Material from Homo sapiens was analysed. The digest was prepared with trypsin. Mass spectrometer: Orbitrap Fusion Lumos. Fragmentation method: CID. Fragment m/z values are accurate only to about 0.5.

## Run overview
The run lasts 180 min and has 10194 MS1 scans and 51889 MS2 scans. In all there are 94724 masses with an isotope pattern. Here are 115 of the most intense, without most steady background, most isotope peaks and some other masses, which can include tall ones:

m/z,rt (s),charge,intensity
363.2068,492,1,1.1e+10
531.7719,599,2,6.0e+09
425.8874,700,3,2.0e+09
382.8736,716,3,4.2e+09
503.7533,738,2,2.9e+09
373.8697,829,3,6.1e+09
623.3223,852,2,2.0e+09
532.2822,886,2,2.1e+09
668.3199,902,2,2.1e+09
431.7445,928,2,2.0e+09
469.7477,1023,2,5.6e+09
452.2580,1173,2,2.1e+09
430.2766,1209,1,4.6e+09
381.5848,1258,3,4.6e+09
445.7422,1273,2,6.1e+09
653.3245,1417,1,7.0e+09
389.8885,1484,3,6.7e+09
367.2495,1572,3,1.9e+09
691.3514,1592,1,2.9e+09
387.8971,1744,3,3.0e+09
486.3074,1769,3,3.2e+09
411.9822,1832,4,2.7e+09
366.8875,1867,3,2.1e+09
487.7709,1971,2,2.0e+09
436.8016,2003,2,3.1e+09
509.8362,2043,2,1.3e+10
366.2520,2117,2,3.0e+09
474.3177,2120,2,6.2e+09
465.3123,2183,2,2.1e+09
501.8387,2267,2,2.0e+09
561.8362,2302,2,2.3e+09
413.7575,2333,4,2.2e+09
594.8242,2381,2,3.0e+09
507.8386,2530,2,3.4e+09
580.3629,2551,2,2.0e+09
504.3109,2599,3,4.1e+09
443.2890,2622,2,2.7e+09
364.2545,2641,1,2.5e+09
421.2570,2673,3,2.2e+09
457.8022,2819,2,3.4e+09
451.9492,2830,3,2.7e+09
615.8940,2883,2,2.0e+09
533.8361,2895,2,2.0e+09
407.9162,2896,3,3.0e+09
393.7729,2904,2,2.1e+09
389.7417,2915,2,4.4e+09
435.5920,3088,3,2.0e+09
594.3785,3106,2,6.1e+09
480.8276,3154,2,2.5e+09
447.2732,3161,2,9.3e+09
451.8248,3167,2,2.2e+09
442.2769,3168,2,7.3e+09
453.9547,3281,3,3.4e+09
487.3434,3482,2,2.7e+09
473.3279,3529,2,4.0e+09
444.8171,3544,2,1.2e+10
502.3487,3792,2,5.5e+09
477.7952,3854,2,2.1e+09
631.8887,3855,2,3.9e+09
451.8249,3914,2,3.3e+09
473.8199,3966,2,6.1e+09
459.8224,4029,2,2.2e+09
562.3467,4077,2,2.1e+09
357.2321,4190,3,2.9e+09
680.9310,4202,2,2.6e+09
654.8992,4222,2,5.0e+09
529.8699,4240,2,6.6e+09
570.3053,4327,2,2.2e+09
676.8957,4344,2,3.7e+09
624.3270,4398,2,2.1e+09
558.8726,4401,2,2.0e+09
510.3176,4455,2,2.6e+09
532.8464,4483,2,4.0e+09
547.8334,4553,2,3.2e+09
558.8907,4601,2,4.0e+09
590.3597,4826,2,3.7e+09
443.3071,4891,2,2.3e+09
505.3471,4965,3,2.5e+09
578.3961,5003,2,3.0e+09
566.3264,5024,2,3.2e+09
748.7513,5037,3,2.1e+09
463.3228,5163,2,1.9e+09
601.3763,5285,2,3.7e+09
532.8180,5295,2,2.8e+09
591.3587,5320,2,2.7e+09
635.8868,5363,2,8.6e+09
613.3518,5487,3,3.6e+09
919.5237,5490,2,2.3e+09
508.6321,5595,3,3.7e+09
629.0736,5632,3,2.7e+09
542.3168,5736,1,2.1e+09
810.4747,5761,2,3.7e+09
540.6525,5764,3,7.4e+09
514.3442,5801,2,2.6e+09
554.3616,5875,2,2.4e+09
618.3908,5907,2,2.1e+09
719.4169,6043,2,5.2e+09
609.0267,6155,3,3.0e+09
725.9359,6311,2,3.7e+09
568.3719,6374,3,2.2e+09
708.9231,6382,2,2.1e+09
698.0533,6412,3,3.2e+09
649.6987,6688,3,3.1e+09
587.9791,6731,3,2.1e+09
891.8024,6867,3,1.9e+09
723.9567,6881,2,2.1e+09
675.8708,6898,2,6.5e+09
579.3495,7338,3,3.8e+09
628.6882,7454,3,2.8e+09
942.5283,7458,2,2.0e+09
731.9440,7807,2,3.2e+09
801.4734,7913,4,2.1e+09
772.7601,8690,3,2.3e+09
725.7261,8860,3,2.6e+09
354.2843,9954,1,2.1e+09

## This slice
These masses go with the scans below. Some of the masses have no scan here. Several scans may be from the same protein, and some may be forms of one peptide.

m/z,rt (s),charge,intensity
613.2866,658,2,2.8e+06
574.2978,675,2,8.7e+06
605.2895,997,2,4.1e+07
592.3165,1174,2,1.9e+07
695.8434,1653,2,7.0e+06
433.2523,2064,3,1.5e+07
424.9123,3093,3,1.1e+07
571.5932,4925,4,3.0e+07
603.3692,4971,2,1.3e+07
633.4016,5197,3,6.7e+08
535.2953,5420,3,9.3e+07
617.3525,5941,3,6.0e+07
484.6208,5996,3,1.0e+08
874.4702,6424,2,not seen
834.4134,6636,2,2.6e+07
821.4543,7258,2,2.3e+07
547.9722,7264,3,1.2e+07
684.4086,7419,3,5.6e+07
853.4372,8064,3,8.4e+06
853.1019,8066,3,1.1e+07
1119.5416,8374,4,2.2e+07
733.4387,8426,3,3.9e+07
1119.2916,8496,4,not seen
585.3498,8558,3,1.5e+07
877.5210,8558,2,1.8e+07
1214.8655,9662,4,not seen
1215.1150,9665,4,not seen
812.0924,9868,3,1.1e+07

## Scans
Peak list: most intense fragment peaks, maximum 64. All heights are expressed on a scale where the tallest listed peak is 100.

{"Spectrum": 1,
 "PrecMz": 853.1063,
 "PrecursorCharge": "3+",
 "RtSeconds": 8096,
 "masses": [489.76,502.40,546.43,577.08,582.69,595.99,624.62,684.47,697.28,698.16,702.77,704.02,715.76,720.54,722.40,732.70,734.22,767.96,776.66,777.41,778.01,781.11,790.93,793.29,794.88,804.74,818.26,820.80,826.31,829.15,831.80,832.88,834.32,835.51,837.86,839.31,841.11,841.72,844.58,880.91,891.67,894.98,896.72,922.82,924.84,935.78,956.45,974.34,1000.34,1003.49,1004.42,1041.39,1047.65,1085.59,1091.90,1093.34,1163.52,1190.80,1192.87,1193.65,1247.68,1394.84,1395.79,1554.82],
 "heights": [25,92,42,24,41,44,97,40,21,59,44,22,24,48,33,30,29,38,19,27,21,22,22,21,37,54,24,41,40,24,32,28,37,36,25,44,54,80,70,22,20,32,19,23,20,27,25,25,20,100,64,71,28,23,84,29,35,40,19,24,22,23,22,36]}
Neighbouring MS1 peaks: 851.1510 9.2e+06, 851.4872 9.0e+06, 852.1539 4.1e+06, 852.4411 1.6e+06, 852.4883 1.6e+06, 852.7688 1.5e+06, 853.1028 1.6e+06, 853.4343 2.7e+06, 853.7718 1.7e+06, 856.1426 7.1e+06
Ion assignments:
y4: 720.54
y5 +G: 777.41
y7 +PE: 1003.49
y7(2+): 502.40
y8 +C[Carbamidomethyl]: 1163.52
y10(2+) +GF: 684.47
y11(2+) +V: 734.22
b8: 1190.80
b9 +G: 1247.68
b9(2+): 624.62
b10 +F: 1394.84
b10(2+): 698.16
b11 +C[Carbamidomethyl]: 1554.82
b11(2+): 778.01
b17(2+) or b7: 1091.90
y7 M+1: 1004.42
b10 M+1: 1395.79
Best candidate: [TMT6plex]-VIC[Carbamidomethyl]VNYLVGFC[Carbamidomethyl]PEGPSC[Carbamidomethyl]K[TMT6plex]
Estimated probability: 0.90

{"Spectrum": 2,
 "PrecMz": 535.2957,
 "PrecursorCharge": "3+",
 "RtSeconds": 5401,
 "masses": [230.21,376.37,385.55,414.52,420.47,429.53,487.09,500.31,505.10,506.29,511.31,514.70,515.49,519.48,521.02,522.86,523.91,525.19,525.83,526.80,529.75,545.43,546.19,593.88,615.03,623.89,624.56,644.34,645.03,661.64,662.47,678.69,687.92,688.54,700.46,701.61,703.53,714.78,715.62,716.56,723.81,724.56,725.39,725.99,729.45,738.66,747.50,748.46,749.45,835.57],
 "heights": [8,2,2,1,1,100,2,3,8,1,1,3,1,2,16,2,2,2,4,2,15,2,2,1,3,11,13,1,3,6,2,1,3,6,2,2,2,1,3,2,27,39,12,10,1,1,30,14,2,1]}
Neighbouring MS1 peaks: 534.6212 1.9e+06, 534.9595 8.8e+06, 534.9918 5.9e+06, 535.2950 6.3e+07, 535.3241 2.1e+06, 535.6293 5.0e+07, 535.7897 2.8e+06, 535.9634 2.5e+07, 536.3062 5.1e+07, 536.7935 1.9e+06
Ion assignments:
y6(2+): 487.09
b9(2+): 615.03
b8-H2O(2+): 525.83
Best candidate: [TMT6plex]-STLTDSLVC[Carbamidomethyl]K[TMT6plex] with a sodium ion in place of a proton (+21.982 Da) (unlocalised)
Estimated probability: 0.40

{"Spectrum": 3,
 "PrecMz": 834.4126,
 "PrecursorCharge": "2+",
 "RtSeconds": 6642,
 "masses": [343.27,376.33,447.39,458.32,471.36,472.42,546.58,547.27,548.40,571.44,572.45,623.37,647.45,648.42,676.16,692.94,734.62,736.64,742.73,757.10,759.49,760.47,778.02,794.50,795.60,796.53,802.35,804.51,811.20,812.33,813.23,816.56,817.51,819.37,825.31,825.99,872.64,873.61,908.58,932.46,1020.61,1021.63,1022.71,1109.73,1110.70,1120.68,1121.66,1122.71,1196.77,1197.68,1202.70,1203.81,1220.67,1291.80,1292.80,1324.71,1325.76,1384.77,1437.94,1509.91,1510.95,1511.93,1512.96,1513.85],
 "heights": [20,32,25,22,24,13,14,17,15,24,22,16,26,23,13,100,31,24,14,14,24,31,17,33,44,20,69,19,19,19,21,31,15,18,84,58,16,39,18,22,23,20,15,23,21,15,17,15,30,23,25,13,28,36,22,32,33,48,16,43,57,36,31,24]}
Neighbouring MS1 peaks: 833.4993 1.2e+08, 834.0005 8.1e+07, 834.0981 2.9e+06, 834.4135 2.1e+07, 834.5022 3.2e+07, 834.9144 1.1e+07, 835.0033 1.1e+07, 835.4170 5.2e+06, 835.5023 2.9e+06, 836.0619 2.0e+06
Ion assignments:
y5: 676.16
y6 +Q: 804.51
y7 +Q: 932.46
y11: 1384.77
y11(2+): 692.94
y13(2+) +AV: 778.02
b6: 623.37
b10: 1120.68
precursor-H2O(2+): 825.31
Best candidate: [Acetyl]-AAVPELLQQQEEDR
Estimated probability: 0.50

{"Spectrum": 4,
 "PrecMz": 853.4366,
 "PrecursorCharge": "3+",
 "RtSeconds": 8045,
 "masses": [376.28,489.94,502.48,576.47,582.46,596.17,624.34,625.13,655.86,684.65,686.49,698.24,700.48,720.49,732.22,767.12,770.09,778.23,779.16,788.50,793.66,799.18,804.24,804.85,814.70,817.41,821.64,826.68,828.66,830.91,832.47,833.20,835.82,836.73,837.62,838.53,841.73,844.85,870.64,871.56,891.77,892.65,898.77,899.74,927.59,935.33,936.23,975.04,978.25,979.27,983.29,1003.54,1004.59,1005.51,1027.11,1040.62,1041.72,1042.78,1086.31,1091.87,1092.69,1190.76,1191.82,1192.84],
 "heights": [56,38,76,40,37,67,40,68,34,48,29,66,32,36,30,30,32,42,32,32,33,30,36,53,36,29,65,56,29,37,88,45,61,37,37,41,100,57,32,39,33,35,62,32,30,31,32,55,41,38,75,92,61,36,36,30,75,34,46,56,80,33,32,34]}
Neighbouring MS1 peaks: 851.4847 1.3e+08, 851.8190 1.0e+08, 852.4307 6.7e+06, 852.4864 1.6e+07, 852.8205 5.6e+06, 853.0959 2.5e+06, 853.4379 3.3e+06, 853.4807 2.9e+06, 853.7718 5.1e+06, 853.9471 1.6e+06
Ion assignments:
y1 +K[TMT6plex]: 376.28
y4 +PSC[Carbamidomethyl]: 720.49
y7 +PEG: 1003.54
y9(2+) +FC[Carbamidomethyl]: 655.86
y10(2+) +G: 684.65
b8: 1190.76
b9(2+) +G: 624.34
b10(2+) +F: 698.24
b11(2+) +C[Carbamidomethyl]: 778.23
b12(2+) +P: 826.68
b12-H2O(2+): 817.41
b17(2+) or b7: 1091.87
y7 M+1: 1004.59
Best candidate: [TMT6plex]-VIC[Carbamidomethyl]VNYLVGFC[Carbamidomethyl]PEGPSC[Carbamidomethyl]K[TMT6plex] with an M+1 precursor
Estimated probability: 0.55
Other contenders: [TMT6plex]-VIC[Carbamidomethyl]VN[Deamidated]YLVGFC[Carbamidomethyl]PEGPSC[Carbamidomethyl]K[TMT6plex], 0.35
A deamidated peptide is hard to tell from a heavier isotope of the unmodified one.

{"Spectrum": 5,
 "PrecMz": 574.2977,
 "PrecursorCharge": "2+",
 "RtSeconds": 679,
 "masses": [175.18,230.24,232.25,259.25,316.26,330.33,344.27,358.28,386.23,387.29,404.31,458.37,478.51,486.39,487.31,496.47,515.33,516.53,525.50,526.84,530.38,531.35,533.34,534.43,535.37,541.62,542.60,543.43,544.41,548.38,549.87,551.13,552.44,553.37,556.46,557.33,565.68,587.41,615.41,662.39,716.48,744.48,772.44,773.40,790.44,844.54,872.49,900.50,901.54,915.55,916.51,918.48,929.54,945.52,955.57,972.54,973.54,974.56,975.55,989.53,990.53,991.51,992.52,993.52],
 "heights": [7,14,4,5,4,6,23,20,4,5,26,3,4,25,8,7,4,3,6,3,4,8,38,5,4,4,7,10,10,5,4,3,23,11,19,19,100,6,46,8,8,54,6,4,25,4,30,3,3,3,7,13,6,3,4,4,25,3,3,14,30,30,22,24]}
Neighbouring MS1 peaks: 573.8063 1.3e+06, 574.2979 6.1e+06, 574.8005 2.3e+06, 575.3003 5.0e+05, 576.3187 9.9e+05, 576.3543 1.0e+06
Ion assignments:
y1 +R: 175.18
y3 +QT: 404.31
y4 +E: 533.34
y5 +E: 662.39
y6 +Q: 790.44
b1 +[TMT6plex]-Q: 358.28
b2 +Q: 486.39
b3 +E: 615.41
b4 +E: 744.48
b5 +Q: 872.49
b6 +T: 973.54
y2-NH3: 259.25
y3-H2O: 386.23
y4-H2O: 515.33
y6-H2O: 772.44
b6-H2O: 955.57
a1: 330.33
a2: 458.37
a3: 587.41
a4: 716.48
a5: 844.54
a6: 945.52
precursor-H2O(2+): 565.68
b2 M+1: 487.31
y4 M+1: 534.43
b6 M+1: 974.56
Best candidate: [TMT6plex]-QQEEQTR
Estimated probability: 0.99

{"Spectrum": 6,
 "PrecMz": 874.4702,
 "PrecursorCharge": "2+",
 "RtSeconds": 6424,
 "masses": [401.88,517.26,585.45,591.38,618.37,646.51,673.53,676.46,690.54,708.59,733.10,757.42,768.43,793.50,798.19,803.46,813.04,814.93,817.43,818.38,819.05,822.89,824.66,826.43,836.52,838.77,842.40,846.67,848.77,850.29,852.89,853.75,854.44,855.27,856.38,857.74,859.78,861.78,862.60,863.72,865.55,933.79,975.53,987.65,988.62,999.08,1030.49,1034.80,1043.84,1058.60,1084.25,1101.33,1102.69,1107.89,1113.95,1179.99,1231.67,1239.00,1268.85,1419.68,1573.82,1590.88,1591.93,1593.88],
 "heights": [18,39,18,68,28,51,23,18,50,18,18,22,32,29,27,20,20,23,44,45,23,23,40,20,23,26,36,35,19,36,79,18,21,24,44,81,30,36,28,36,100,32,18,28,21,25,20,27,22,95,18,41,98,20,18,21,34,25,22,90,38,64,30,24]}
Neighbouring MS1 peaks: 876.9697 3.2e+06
Ion assignments:
y6: 690.54
y8 +GA: 818.38
y12: 1102.69
y13 +E: 1231.67
y15 +GM: 1419.68
b3 +[TMT6plex]-VGM: 517.26
b4 +E: 646.51
b7 +GGG: 817.43
b9 +LG: 987.65
b10 +A: 1058.60
b12 +PL: 1268.85
b15 +AAY: 1573.82
a4: 618.37
precursor-H2O(2+): 865.55
Best candidate: [TMT6plex]-VGMEGGGLGAPLAAYR
Estimated probability: 0.99

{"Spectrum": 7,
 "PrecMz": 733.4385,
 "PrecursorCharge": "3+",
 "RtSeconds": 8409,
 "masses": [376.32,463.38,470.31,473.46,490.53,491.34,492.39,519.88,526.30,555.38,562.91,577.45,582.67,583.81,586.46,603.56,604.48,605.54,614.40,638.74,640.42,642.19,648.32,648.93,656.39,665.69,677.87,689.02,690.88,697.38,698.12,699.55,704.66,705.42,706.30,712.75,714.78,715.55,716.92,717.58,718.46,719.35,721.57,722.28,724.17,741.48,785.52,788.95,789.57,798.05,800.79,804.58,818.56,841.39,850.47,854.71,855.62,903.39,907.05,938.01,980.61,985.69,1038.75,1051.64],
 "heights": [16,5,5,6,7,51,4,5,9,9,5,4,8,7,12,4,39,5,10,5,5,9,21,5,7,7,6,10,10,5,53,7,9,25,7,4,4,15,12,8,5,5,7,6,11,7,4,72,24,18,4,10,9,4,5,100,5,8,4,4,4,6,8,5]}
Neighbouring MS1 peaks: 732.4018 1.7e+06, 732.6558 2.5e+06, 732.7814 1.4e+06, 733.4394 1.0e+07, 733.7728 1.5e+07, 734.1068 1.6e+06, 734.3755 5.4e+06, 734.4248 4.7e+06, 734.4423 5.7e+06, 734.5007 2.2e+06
Ion assignments:
y1 +K[TMT6plex]: 376.32
y2 +D: 491.34
y3 +L: 604.48
y4 +L: 717.58
y5 +S: 804.58
b4: 614.40
b8: 1038.75
b8(2+): 519.88
b10(2+) +QE: 648.32
b11(2+) +V: 698.12
b12(2+) +S: 741.48
b13(2+) +L: 798.05
b14(2+) +L: 854.71
y4-H2O: 699.55
b11-H2O(2+): 689.02
b13-H2O(2+): 788.95
y3-H2O or a4: 586.46
y2 M+1: 492.39
y3 M+1: 605.54
y4 M+1: 718.46
Best candidate: [TMT6plex]-IASLPVEVQEVSLLDK[TMT6plex]
Estimated probability: 0.99

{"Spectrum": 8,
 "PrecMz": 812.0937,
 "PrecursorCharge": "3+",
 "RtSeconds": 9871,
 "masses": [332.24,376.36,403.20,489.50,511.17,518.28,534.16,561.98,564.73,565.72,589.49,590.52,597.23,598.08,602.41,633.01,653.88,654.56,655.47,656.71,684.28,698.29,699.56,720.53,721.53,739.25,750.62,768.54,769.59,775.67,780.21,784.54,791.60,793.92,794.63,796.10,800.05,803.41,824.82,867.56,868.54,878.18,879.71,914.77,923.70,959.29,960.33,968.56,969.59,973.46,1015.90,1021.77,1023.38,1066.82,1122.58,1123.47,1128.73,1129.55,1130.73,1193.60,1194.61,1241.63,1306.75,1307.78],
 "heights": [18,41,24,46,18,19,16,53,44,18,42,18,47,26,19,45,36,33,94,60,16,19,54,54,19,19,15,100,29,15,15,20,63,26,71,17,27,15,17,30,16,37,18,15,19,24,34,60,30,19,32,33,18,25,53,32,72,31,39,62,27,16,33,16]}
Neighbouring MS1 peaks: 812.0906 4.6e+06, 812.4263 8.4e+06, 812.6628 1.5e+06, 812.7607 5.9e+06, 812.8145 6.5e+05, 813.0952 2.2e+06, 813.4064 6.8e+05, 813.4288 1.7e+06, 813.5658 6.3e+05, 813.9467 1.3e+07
Ion assignments:
y4: 518.28
y5 +H: 655.47
y6 +L: 768.54
y7 +V: 867.56
y8 +T: 968.56
y9 +C[Carbamidomethyl]: 1128.73
y9(2+): 564.73
y10 +L: 1241.63
y16(2+): 923.70
y17(2+) +V: 973.46
b3 +[TMT6plex]-FLV: 589.49
b4 +M: 720.53
b5 +A: 791.60
b8 +SED: 1122.58
b9 +A: 1193.60
b9(2+): 597.23
b10 +L: 1306.75
b10(2+): 653.88
b12(2+) +C[Carbamidomethyl]T: 784.54
b15(2+) +VLH: 959.29
b16(2+) +L: 1015.90
b18(2+) +TE: 1130.73
b12-H2O(2+): 775.67
b3 M+1: 590.52
b4 M+1: 721.53
y6 M+1: 769.59
y7 M+1: 868.54
y8 M+1: 969.59
b8 M+1: 1123.47
y9 M+1: 1129.55
b9 M+1: 1194.61
b10 M+1: 1307.78
Best candidate: [TMT6plex]-FLVMASEDALC[Carbamidomethyl]TVLHLTER
Estimated probability: 0.99

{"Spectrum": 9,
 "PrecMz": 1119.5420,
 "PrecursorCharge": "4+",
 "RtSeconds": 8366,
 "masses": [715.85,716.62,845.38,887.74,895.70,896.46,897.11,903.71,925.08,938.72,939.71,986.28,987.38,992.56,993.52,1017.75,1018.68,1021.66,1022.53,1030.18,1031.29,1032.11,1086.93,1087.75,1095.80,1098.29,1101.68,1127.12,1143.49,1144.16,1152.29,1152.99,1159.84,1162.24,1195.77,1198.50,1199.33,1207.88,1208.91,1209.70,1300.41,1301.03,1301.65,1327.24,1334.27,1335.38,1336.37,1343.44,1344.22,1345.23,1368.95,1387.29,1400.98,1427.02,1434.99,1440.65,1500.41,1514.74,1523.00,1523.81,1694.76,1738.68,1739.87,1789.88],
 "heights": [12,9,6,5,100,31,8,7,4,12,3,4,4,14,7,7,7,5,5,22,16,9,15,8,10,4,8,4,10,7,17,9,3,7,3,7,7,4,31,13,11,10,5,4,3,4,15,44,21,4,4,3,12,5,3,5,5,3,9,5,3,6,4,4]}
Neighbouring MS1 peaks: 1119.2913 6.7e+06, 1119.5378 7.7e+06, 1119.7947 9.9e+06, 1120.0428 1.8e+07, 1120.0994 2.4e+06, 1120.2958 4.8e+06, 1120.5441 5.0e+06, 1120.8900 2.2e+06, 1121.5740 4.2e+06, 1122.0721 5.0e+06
Ion assignments:
y13(2+): 715.85
y16 +PFD: 1789.88
y16(2+): 895.70
y19(2+) +PGD: 1030.18
y21(2+) +IL: 1143.49
y23(2+) +WQ: 1300.41
y24(2+) +H: 1368.95
b7: 845.38
b8 +F: 992.56
b14: 1738.68
b15(2+) +H: 938.72
b17(2+) +WQ: 1095.80
b18(2+) +I: 1152.29
b19(2+) +L: 1208.91
b22(2+) +PGD: 1343.44
b25(2+) +PFD: 1523.00
b33(3+): 1301.03
y20(2+) or y28(3+): 1086.93
b8 M+1: 993.52
b14 M+1: 1739.87
Best candidate: [TMT6plex]-SNTGGQAFPQC[Carbamidomethyl]VFDHWQILPGDPFDNSSRPSQVVAETR with an M+1 precursor
Estimated probability: 0.70
Other contenders: [TMT6plex]-SNTGGQAFPQC[Carbamidomethyl]VFDHWQ[Deamidated]ILPGDPFDNSSRPSQVVAETR, 0.10

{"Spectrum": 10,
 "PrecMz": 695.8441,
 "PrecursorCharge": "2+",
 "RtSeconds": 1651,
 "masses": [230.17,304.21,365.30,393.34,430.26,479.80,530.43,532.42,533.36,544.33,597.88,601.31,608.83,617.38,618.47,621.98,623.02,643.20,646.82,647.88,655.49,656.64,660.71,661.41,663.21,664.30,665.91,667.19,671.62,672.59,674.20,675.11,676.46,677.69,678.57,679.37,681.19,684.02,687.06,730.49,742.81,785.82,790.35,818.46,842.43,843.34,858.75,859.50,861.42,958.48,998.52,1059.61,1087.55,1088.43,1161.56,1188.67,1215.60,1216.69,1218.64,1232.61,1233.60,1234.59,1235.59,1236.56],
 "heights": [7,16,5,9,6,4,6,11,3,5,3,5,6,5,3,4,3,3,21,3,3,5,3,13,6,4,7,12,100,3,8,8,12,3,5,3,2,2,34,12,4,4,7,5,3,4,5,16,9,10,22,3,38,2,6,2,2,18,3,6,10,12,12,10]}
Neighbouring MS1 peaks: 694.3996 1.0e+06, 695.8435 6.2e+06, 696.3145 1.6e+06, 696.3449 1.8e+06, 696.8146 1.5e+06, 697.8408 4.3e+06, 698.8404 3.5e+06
Ion assignments:
y2 +ER: 304.21
y4 +VE: 532.42
y5 +E: 661.41
y6 +E: 790.35
y7 +A: 861.42
y8 +H: 998.52
b1 +[TMT6plex]-Y: 393.34
b2 +H: 530.43
b3 +A: 601.31
b4 +E: 730.49
b5 +E: 859.50
b6 +V: 958.48
b7 +E: 1087.55
b8 +E: 1216.69
a1: 365.30
a7: 1059.61
a8: 1188.67
precursor-H2O(2+): 687.06
y4 M+1: 533.36
b7 M+1: 1088.43
Best candidate: [TMT6plex]-YHAEEVEER
Estimated probability: 0.99

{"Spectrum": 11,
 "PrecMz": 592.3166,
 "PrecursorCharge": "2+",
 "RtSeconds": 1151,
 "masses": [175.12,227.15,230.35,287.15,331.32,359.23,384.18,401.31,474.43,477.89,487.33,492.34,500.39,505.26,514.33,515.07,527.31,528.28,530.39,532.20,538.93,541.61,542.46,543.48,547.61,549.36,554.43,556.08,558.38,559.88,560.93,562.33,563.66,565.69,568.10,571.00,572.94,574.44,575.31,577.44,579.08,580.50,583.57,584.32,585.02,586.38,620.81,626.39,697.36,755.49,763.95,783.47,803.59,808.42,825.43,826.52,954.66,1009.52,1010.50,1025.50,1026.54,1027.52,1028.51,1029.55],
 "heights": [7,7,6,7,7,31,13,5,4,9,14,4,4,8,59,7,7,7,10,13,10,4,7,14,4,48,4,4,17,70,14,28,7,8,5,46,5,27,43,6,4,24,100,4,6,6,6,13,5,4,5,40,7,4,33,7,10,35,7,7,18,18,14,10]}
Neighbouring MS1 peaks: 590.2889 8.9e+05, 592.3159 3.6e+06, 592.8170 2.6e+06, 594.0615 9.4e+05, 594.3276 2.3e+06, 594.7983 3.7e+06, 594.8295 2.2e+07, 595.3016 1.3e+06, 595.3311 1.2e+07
Ion assignments:
y1 +R: 175.12
y3 +PE: 401.31
y5 +PQ: 626.39
y6 +A: 697.36
y7 +Q: 825.43
b1 +[TMT6plex]-E: 359.23
b2 +Q: 487.33
b3 +A: 558.38
b5 +PQ: 783.47
b7 +PE: 1009.52
y2-NH3: 287.15
y3-NH3: 384.18
y7-NH3: 808.42
a1: 331.32
a3: 530.39
a5: 755.49
precursor-H2O(2+): 583.57
y7 M+1: 826.52
b7 M+1: 1010.50
Best candidate: [TMT6plex]-EQAPQPER
Estimated probability: 0.98

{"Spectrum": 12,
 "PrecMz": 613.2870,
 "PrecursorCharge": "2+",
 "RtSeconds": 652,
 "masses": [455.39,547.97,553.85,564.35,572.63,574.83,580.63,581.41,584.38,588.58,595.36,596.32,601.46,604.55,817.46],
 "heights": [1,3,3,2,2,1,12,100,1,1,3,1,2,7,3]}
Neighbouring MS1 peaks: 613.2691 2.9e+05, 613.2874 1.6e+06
Ion assignments:
b5: 817.46
Best candidate: [TMT6plex]-NQESESM[Oxidation]R
Estimated probability: 0.90

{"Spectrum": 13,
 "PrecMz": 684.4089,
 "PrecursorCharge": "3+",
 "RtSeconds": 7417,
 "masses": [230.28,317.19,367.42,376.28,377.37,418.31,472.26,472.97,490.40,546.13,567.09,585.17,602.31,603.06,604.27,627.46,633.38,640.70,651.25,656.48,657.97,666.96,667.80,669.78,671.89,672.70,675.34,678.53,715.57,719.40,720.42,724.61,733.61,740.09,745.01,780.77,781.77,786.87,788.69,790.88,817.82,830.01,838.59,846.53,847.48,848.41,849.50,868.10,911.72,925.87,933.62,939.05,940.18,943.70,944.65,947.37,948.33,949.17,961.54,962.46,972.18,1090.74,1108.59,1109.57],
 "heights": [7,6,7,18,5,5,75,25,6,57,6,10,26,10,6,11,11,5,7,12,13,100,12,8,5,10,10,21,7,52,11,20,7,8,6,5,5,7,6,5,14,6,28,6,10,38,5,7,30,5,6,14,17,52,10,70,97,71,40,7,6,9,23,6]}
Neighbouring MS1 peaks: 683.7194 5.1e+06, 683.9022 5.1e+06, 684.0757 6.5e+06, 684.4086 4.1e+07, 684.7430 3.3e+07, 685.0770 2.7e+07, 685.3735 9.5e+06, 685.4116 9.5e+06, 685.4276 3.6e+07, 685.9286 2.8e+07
Ion assignments:
y1 +K[TMT6plex]: 376.28
y2 +K[TMT6plex]: 733.61
y2(2+): 367.42
y3 +L: 846.53
y4 +P: 943.70
y5 +F: 1090.74
y5(2+): 546.13
y6(2+) +I: 602.31
y7(2+) +E: 666.96
y8(2+) +D: 724.61
y9(2+) +W: 817.82
y10(2+) +T: 868.10
b1 +[TMT6plex]-S: 317.19
b2 +T: 418.31
b4 +WD: 719.40
b5 +E: 848.41
b6 +I: 961.54
b7 +F: 1108.59
b10(2+) +PLK[TMT6plex]: 838.59
y7-H2O(2+): 657.97
b6-H2O(2+) or y4(2+): 472.26
precursor-H2O(3+): 678.53
y1 M+1: 377.37
b4 M+1: 720.42
b5 M+1: 849.50
y4 M+1: 944.65
b6 M+1: 962.46
b7 M+1: 1109.57
Best candidate: [TMT6plex]-STWDEIFPLK[TMT6plex]K[TMT6plex]
Estimated probability: 0.99

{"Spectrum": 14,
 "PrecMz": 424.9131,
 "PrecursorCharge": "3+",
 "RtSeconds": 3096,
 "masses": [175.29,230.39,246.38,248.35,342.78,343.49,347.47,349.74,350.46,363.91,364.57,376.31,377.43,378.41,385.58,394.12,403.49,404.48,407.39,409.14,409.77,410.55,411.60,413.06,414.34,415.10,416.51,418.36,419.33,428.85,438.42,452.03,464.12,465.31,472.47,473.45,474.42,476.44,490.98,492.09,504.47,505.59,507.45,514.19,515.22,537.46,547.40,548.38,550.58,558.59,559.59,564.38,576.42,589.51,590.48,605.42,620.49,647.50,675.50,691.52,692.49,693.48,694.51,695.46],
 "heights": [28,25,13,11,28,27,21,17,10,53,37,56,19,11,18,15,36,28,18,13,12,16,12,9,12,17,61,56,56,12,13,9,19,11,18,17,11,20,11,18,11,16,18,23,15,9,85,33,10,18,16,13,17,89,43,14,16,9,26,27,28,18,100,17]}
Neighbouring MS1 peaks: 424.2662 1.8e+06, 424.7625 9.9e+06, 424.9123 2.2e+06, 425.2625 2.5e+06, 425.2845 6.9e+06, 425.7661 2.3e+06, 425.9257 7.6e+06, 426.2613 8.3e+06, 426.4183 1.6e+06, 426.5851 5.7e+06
Ion assignments:
y1 +R: 175.29
y4 +ATA: 418.36
y5 +E: 547.40
y6(2+) +H: 342.78
b2 +[TMT6plex]-VF: 476.44
b3 +L: 589.51
b4(2+) +H: 363.91
y5 M+1: 548.38
b3 M+1: 590.48
Best candidate: [TMT6plex]-VFLHEATAR
Estimated probability: 0.99

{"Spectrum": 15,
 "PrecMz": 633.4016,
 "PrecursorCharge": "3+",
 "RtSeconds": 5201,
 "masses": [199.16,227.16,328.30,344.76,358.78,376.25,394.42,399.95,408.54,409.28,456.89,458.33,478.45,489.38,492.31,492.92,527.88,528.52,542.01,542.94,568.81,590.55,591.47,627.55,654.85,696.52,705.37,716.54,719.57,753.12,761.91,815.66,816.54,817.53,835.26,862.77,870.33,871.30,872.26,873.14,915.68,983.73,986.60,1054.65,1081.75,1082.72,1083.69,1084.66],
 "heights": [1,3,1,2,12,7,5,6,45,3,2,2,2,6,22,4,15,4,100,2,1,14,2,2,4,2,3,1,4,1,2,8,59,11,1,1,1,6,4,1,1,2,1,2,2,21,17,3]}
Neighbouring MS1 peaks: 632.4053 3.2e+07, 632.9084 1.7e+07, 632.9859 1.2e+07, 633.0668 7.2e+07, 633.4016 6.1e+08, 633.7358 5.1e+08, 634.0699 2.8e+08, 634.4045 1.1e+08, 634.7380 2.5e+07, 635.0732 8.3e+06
Ion assignments:
y1 +K[TMT6plex]: 376.25
y2 +L: 489.38
y4 +ET: 719.57
y5 +P: 816.54
y6 +V: 915.68
y7 +A: 986.60
b2 +[TMT6plex]-K[TMT6plex]E: 716.54
b2(2+): 358.78
b3 +V: 815.66
b4(2+) +P: 456.89
b5 +A: 983.73
b5(2+): 492.31
b6 +V: 1082.72
b6(2+): 542.01
b8(2+) +PE: 654.85
b9(2+) +T: 705.37
b3(2+) or y5(2+): 408.54
b7(2+) or y3: 590.55
precursor-H2O(3+): 627.55
y5 M+1: 817.53
Best candidate: [TMT6plex]-K[TMT6plex]EVPAVPETLK[TMT6plex]
Estimated probability: 0.99

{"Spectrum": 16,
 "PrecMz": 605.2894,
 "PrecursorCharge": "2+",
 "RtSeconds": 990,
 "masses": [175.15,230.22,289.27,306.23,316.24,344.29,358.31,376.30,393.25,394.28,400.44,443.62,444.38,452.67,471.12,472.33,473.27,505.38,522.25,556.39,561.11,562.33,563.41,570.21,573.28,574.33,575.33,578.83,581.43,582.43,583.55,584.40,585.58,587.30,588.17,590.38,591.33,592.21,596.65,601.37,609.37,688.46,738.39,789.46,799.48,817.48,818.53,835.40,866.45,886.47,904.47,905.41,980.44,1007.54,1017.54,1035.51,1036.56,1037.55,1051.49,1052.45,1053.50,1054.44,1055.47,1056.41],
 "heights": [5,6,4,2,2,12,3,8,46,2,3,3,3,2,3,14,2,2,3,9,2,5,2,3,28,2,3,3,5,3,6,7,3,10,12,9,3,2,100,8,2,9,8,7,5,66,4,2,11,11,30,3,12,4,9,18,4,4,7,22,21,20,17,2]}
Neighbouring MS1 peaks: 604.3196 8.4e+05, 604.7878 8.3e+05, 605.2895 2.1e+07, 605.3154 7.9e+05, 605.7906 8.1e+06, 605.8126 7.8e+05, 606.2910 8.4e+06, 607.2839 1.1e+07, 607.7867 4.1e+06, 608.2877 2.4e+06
Ion assignments:
y1 +R: 175.15
y2 +M: 306.23
y3 +S: 393.25
y4 +E: 522.25
y5 +S: 609.37
y6 +E: 738.39
y7 +Q: 866.45
b1 +[TMT6plex]-N: 344.29
b2 +Q: 472.33
b3 +E: 601.37
b4 +S: 688.46
b5 +E: 817.48
b6 +S: 904.47
b7 +M: 1035.51
y2-NH3: 289.27
y3-NH3: 376.30
b3-NH3: 584.40
b5-H2O: 799.48
b6-H2O: 886.47
b7-H2O: 1017.54
a1: 316.24
a2: 444.38
a3: 573.28
a5: 789.46
a7: 1007.54
precursor-H2O(2+): 596.65
y3 M+1: 394.28
b2 M+1: 473.27
b3-NH3 M+1: 585.58
b5 M+1: 818.53
b6 M+1: 905.41
b7 M+1: 1036.56
Best candidate: [TMT6plex]-NQESESMR
Estimated probability: 0.99

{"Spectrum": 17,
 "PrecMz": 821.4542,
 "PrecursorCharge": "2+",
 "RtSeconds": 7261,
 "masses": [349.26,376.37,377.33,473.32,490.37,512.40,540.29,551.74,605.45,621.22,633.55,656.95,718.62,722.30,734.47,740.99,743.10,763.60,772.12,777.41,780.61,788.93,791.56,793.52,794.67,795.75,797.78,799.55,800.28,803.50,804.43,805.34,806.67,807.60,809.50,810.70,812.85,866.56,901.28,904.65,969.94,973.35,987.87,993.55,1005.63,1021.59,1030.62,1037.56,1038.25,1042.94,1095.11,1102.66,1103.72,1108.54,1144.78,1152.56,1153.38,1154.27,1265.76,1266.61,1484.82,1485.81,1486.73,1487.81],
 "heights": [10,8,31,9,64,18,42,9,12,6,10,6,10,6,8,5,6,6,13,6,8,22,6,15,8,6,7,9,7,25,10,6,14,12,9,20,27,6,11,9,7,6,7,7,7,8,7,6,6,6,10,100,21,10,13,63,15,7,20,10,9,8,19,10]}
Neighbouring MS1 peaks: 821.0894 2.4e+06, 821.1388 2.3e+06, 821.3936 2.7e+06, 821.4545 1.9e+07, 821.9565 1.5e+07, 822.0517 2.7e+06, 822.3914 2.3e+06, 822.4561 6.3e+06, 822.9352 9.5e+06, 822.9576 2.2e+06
Ion assignments:
y1 +K[TMT6plex]: 376.37
y2 +N: 490.37
y3 +D: 605.45
y4 +I: 718.62
y6 +WT: 1005.63
y7 +P: 1102.66
y8 +Y: 1265.76
y8(2+): 633.55
b1 +[TMT6plex]-F: 377.33
b2 +Y: 540.29
b6: 1037.56
b7 +D: 1152.56
y2-NH3: 473.32
a1: 349.26
a2: 512.40
precursor-H2O(2+): 812.85
y7 M+1: 1103.72
b7 M+1: 1153.38
Best candidate: [TMT6plex]-FYPWTIDNK[TMT6plex]
Estimated probability: 0.99

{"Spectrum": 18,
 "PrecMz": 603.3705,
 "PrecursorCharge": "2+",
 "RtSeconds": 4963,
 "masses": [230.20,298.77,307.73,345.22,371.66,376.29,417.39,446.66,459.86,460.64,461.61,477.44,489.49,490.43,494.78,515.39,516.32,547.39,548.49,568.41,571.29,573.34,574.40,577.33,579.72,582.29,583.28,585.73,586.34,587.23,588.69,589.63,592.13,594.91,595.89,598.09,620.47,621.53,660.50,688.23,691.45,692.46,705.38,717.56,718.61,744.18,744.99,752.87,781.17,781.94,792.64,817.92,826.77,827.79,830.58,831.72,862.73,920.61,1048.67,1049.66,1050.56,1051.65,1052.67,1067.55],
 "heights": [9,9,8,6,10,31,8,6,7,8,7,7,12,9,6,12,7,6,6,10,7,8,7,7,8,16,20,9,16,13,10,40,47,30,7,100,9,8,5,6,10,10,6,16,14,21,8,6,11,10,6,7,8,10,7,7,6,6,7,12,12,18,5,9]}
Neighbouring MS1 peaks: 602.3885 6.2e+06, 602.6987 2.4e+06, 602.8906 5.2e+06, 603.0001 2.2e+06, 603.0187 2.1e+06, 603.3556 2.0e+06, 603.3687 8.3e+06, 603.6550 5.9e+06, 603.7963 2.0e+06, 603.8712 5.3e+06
Ion assignments:
y1 +K[TMT6plex]: 376.29
y2 +L: 489.49
y3 +M: 620.47
y4 +A: 691.45
b1 +[TMT6plex]-D: 345.22
b3 +AV: 515.39
b4 +A: 586.34
b5 +M: 717.56
b6 +L: 830.58
b4-H2O: 568.41
Best candidate: [TMT6plex]-DAVAMLK[TMT6plex]
Estimated probability: 0.95

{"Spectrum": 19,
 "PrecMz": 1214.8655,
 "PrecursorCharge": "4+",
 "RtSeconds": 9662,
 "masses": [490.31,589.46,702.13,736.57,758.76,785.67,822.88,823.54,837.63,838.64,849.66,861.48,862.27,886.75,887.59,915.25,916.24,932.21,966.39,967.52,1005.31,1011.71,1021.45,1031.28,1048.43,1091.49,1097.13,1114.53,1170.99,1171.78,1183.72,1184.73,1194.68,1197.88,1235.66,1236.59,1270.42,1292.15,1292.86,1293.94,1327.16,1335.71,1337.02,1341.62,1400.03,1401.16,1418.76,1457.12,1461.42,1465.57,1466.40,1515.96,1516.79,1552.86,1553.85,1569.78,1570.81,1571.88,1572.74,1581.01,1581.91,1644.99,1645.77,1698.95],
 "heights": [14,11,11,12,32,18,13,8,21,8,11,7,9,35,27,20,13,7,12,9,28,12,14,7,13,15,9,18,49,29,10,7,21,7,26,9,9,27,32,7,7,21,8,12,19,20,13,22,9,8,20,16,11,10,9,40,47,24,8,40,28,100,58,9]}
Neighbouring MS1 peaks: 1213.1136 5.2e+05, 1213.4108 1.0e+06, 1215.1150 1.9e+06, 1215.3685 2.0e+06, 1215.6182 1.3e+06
Ion assignments:
y2 +NK[TMT6plex]: 490.31
y3 +V: 589.46
y4 +F: 736.57
y5 +T: 837.63
y6 +E: 966.39
y11: 1569.78
y11(2+): 785.67
y12(2+) +Q: 849.66
y22(2+): 1466.40
b8(2+): 702.13
b9(2+) +I: 758.76
b10(2+) +Q: 822.88
b11(2+) +Q: 886.75
b12(2+) +G: 915.25
b16(2+): 1170.99
b18(2+) +EL: 1292.15
b19(2+) +S: 1335.71
b21(2+) +EM: 1465.57
y11-NH3: 1552.86
y8 or y18(2+): 1194.68
b9 or b22(2+): 1515.96
y5 M+1: 838.64
y6 M+1: 967.52
y11-NH3 M+1: 1553.85
Best candidate: [TMT6plex]-AMEELK[TMT6plex]EIIQQGPDWLELSEMTEQPDYDLETFVNK[TMT6plex]
Estimated probability: 0.99

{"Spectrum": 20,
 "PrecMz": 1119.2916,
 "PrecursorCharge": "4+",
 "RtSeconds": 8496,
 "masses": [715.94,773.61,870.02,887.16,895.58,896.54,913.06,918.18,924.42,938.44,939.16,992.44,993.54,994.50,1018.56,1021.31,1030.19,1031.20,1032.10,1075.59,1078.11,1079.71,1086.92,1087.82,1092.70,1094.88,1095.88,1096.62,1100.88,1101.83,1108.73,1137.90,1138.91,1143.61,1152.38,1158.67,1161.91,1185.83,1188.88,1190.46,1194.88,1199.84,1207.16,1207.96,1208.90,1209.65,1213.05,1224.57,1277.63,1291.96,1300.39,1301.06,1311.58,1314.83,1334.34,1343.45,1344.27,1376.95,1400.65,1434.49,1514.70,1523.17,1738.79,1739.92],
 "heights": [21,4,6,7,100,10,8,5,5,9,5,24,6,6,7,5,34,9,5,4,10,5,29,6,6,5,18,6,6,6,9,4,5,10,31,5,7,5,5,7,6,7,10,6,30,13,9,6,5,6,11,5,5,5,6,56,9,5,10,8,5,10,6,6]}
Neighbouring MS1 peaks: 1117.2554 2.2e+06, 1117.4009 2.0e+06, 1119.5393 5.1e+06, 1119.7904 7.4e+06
Ion assignments:
y13(2+): 715.94
y16(2+) +PFD: 895.58
y19(2+) +PGD: 1030.19
y22(2+) +QIL: 1207.16
y23(2+) +W: 1300.39
y24(3+) +H: 913.06
b8: 992.44
b14: 1738.79
b15(2+) +H: 938.44
b17(2+) +WQ: 1095.88
b18(2+) +I: 1152.38
b19(2+) +L: 1208.90
b22(2+) +PGD: 1343.45
b25(2+) +PFD: 1523.17
b36(3+): 1400.65
y20(2+) or y28(3+): 1086.92
b8 M+1: 993.54
b14 M+1: 1739.92
Best candidate: [TMT6plex]-SNTGGQAFPQC[Carbamidomethyl]VFDHWQILPGDPFDNSSRPSQVVAETR
Estimated probability: 0.90

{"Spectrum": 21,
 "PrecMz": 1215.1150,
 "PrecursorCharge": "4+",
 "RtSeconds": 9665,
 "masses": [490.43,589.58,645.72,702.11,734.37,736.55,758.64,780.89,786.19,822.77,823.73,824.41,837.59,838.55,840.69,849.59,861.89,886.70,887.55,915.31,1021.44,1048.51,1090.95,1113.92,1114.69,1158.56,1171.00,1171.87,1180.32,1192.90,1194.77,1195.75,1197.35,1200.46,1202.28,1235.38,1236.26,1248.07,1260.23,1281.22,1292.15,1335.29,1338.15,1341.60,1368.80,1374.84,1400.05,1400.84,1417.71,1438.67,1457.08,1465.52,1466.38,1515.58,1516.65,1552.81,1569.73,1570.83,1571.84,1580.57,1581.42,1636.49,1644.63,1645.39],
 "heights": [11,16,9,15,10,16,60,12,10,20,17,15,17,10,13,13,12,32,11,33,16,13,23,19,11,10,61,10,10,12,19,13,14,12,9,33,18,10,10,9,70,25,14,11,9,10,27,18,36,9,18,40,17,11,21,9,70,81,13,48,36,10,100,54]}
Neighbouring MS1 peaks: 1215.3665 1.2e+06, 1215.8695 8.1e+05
Ion assignments:
y2 +NK[TMT6plex]: 490.43
y3 +V: 589.58
y4 +F: 736.55
y5 +T: 837.59
y11: 1569.73
y12(2+) +Q: 849.59
b7(2+): 645.72
b8(2+) +I: 702.11
b9(2+) +I: 758.64
b10(2+) +Q: 822.77
b11(2+) +Q: 886.70
b12(2+) +G: 915.31
b16(2+): 1171.00
b17(2+) +E: 1235.38
b18(2+) +L: 1292.15
b19(2+) +S: 1335.29
b20(2+) +E: 1400.05
b21(2+) +M: 1465.52
b23(2+) +TE: 1580.57
b24(2+) +Q: 1644.63
y11-NH3: 1552.81
a8: 1374.84
y8 or y18(2+): 1194.77
y5 M+1: 838.55
y11 M+1: 1570.83
Best candidate: [TMT6plex]-AMEELK[TMT6plex]EIIQQGPDWLELSEMTEQPDYDLETFVNK[TMT6plex] with an M+1 precursor
Estimated probability: 0.35
Other contenders: [TMT6plex]-AMEELK[TMT6plex]EIIQQ[Deamidated]GPDWLELSEMTEQPDYDLETFVNK[TMT6plex], 0.30; [TMT6plex]-AMEELK[TMT6plex]EIIQ[Deamidated]QGPDWLELSEMTEQPDYDLETFVNK[TMT6plex], 0.15

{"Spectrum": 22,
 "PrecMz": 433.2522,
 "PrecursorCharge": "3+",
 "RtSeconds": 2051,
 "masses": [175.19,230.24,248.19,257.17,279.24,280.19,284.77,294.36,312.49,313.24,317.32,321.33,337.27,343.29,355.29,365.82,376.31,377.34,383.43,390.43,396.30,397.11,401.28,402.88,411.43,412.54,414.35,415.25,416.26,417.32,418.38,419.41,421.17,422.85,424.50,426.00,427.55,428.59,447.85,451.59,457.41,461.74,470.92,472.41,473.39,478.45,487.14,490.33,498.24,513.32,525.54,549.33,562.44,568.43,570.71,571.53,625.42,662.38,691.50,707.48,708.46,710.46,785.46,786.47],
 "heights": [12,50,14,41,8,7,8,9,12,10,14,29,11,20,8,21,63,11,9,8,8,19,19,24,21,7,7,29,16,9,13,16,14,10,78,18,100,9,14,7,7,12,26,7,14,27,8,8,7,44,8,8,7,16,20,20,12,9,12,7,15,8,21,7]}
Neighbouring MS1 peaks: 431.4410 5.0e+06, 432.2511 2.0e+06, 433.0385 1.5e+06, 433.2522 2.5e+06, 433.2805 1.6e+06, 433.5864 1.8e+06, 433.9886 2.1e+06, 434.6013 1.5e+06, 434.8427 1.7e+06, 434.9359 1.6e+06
Ion assignments:
y1 +K[TMT6plex]: 376.31
y2 +H: 513.32
y2(2+): 257.17
y4(2+) +GC[Carbamidomethyl]: 365.82
y6(2+) +PQ: 478.45
b1 +[TMT6plex]-I: 343.29
b3 +PQ: 568.43
b4 +G: 625.42
b4(2+): 313.24
b5 +C[Carbamidomethyl]: 785.46
b6(2+) +H: 461.74
precursor-H2O(3+): 427.55
y1 M+1: 377.34
b5 M+1: 786.47
Best candidate: [TMT6plex]-IPQGC[Carbamidomethyl]HK[TMT6plex]
Estimated probability: 0.98

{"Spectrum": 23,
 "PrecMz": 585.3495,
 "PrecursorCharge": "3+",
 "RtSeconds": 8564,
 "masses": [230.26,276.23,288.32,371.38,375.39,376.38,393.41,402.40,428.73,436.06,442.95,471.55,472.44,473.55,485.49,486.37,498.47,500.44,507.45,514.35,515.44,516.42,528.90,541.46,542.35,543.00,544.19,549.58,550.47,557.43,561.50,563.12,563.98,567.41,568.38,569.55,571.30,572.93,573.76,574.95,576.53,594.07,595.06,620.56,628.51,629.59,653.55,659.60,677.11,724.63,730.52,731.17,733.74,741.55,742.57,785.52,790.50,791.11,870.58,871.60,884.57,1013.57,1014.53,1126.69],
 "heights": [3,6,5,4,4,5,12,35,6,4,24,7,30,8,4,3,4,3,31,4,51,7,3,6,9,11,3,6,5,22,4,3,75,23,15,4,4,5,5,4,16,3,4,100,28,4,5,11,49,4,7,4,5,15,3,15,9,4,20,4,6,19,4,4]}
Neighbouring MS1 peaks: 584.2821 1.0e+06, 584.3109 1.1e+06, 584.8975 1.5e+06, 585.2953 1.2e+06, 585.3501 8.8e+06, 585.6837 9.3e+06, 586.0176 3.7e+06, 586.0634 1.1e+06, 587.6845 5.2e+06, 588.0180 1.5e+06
Ion assignments:
y2 +LR: 288.32
y3 +N: 402.40
y4 +L: 515.44
y5 +L: 628.51
y6 +I: 741.55
y6(2+): 371.38
y7 +E: 870.58
y7(2+): 436.06
y8(2+) +V: 485.49
y9(2+) +D: 543.00
b3 +[TMT6plex]-LAQ: 542.35
b5 +QD: 785.52
b5(2+): 393.41
b6 +V: 884.57
b6(2+): 442.95
b7 +E: 1013.57
b7(2+): 507.45
b8 +I: 1126.69
b8(2+): 563.98
b9(2+) +L: 620.56
b10(2+) +L: 677.11
b12(2+) +NL: 790.50
a3: 514.35
y4 M+1: 516.42
y5 M+1: 629.59
y6 M+1: 742.57
y7 M+1: 871.60
b7 M+1: 1014.53
Best candidate: [TMT6plex]-LAQQDVEILLNLR
Estimated probability: 0.99

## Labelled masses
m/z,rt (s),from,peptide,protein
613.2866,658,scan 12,[TMT6plex]-NQESESM[Oxidation]R,PCF11
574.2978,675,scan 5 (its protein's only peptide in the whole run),[TMT6plex]-QQEEQTR,CEP55 (rests on one peptide)
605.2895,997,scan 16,[TMT6plex]-NQESESMR,PCF11
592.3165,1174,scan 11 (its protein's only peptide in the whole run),[TMT6plex]-EQAPQPER,RECQL5 (rests on one peptide)
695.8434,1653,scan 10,[TMT6plex]-YHAEEVEER,ZCCHC8
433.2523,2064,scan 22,[TMT6plex]-IPQGC[Carbamidomethyl]HK[TMT6plex],KDM3A
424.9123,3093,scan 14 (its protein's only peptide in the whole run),[TMT6plex]-VFLHEATAR,SREBF1 (rests on one peptide)
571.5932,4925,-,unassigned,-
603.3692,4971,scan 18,[TMT6plex]-DAVAMLK[TMT6plex],KDM3A
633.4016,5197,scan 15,[TMT6plex]-K[TMT6plex]EVPAVPETLK[TMT6plex],RPL7
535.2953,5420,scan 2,"[TMT6plex]-STLTDSLVC[Carbamidomethyl]K[TMT6plex] and a sodium ion in place of a proton (+21.982 Da), position not fixed by the fragments (only a guess)","EEF2, if the peptide is right"
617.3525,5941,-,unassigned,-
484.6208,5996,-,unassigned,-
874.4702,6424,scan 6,[TMT6plex]-VGMEGGGLGAPLAAYR,NKX2-1
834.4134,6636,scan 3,[Acetyl]-AAVPELLQQQEEDR (only a guess),"SNX5, if the peptide is right"
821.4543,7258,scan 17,[TMT6plex]-FYPWTIDNK[TMT6plex],AAGAB
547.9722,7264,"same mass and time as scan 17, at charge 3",[TMT6plex]-FYPWTIDNK[TMT6plex],AAGAB
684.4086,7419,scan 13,[TMT6plex]-STWDEIFPLK[TMT6plex]K[TMT6plex],PCF11
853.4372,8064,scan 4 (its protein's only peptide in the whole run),[TMT6plex]-VIC[Carbamidomethyl]VNYLVGFC[Carbamidomethyl]PEGPSC[Carbamidomethyl]K[TMT6plex] with an M+1 precursor (uncertain),CPSF4 (rests on one peptide)
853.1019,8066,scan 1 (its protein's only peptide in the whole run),[TMT6plex]-VIC[Carbamidomethyl]VNYLVGFC[Carbamidomethyl]PEGPSC[Carbamidomethyl]K[TMT6plex],CPSF4 (rests on one peptide)
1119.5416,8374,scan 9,[TMT6plex]-SNTGGQAFPQC[Carbamidomethyl]VFDHWQILPGDPFDNSSRPSQVVAETR with an M+1 precursor (uncertain),"EEF2, if the peptide is right"
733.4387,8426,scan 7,[TMT6plex]-IASLPVEVQEVSLLDK[TMT6plex],RPRD1A
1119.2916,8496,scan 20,[TMT6plex]-SNTGGQAFPQC[Carbamidomethyl]VFDHWQILPGDPFDNSSRPSQVVAETR,EEF2
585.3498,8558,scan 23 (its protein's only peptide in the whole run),[TMT6plex]-LAQQDVEILLNLR,RINT1 (rests on one peptide)
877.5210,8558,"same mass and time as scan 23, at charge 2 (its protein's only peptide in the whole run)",[TMT6plex]-LAQQDVEILLNLR,RINT1 (rests on one peptide)
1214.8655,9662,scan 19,[TMT6plex]-AMEELK[TMT6plex]EIIQQGPDWLELSEMTEQPDYDLETFVNK[TMT6plex],KIF2C
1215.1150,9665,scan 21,[TMT6plex]-AMEELK[TMT6plex]EIIQQGPDWLELSEMTEQPDYDLETFVNK[TMT6plex] with an M+1 precursor (only a guess),"KIF2C, if the peptide is right"
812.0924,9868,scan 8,[TMT6plex]-FLVMASEDALC[Carbamidomethyl]TVLHLTER,GCN1

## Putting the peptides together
- Scans 12, 13 and 16: 2 peptides of Pre-mRNA cleavage complex 2 protein Pcf11 (PCF11, O94913). These scans cover residues 120-130 and 386-393 of its 1555 residues.
- Scans 18 and 22: 2 peptides of Lysine-specific demethylase 3A (KDM3A, Q9Y4C1). These scans cover residues 333-339 and 1306-1312 of its 1321 residues.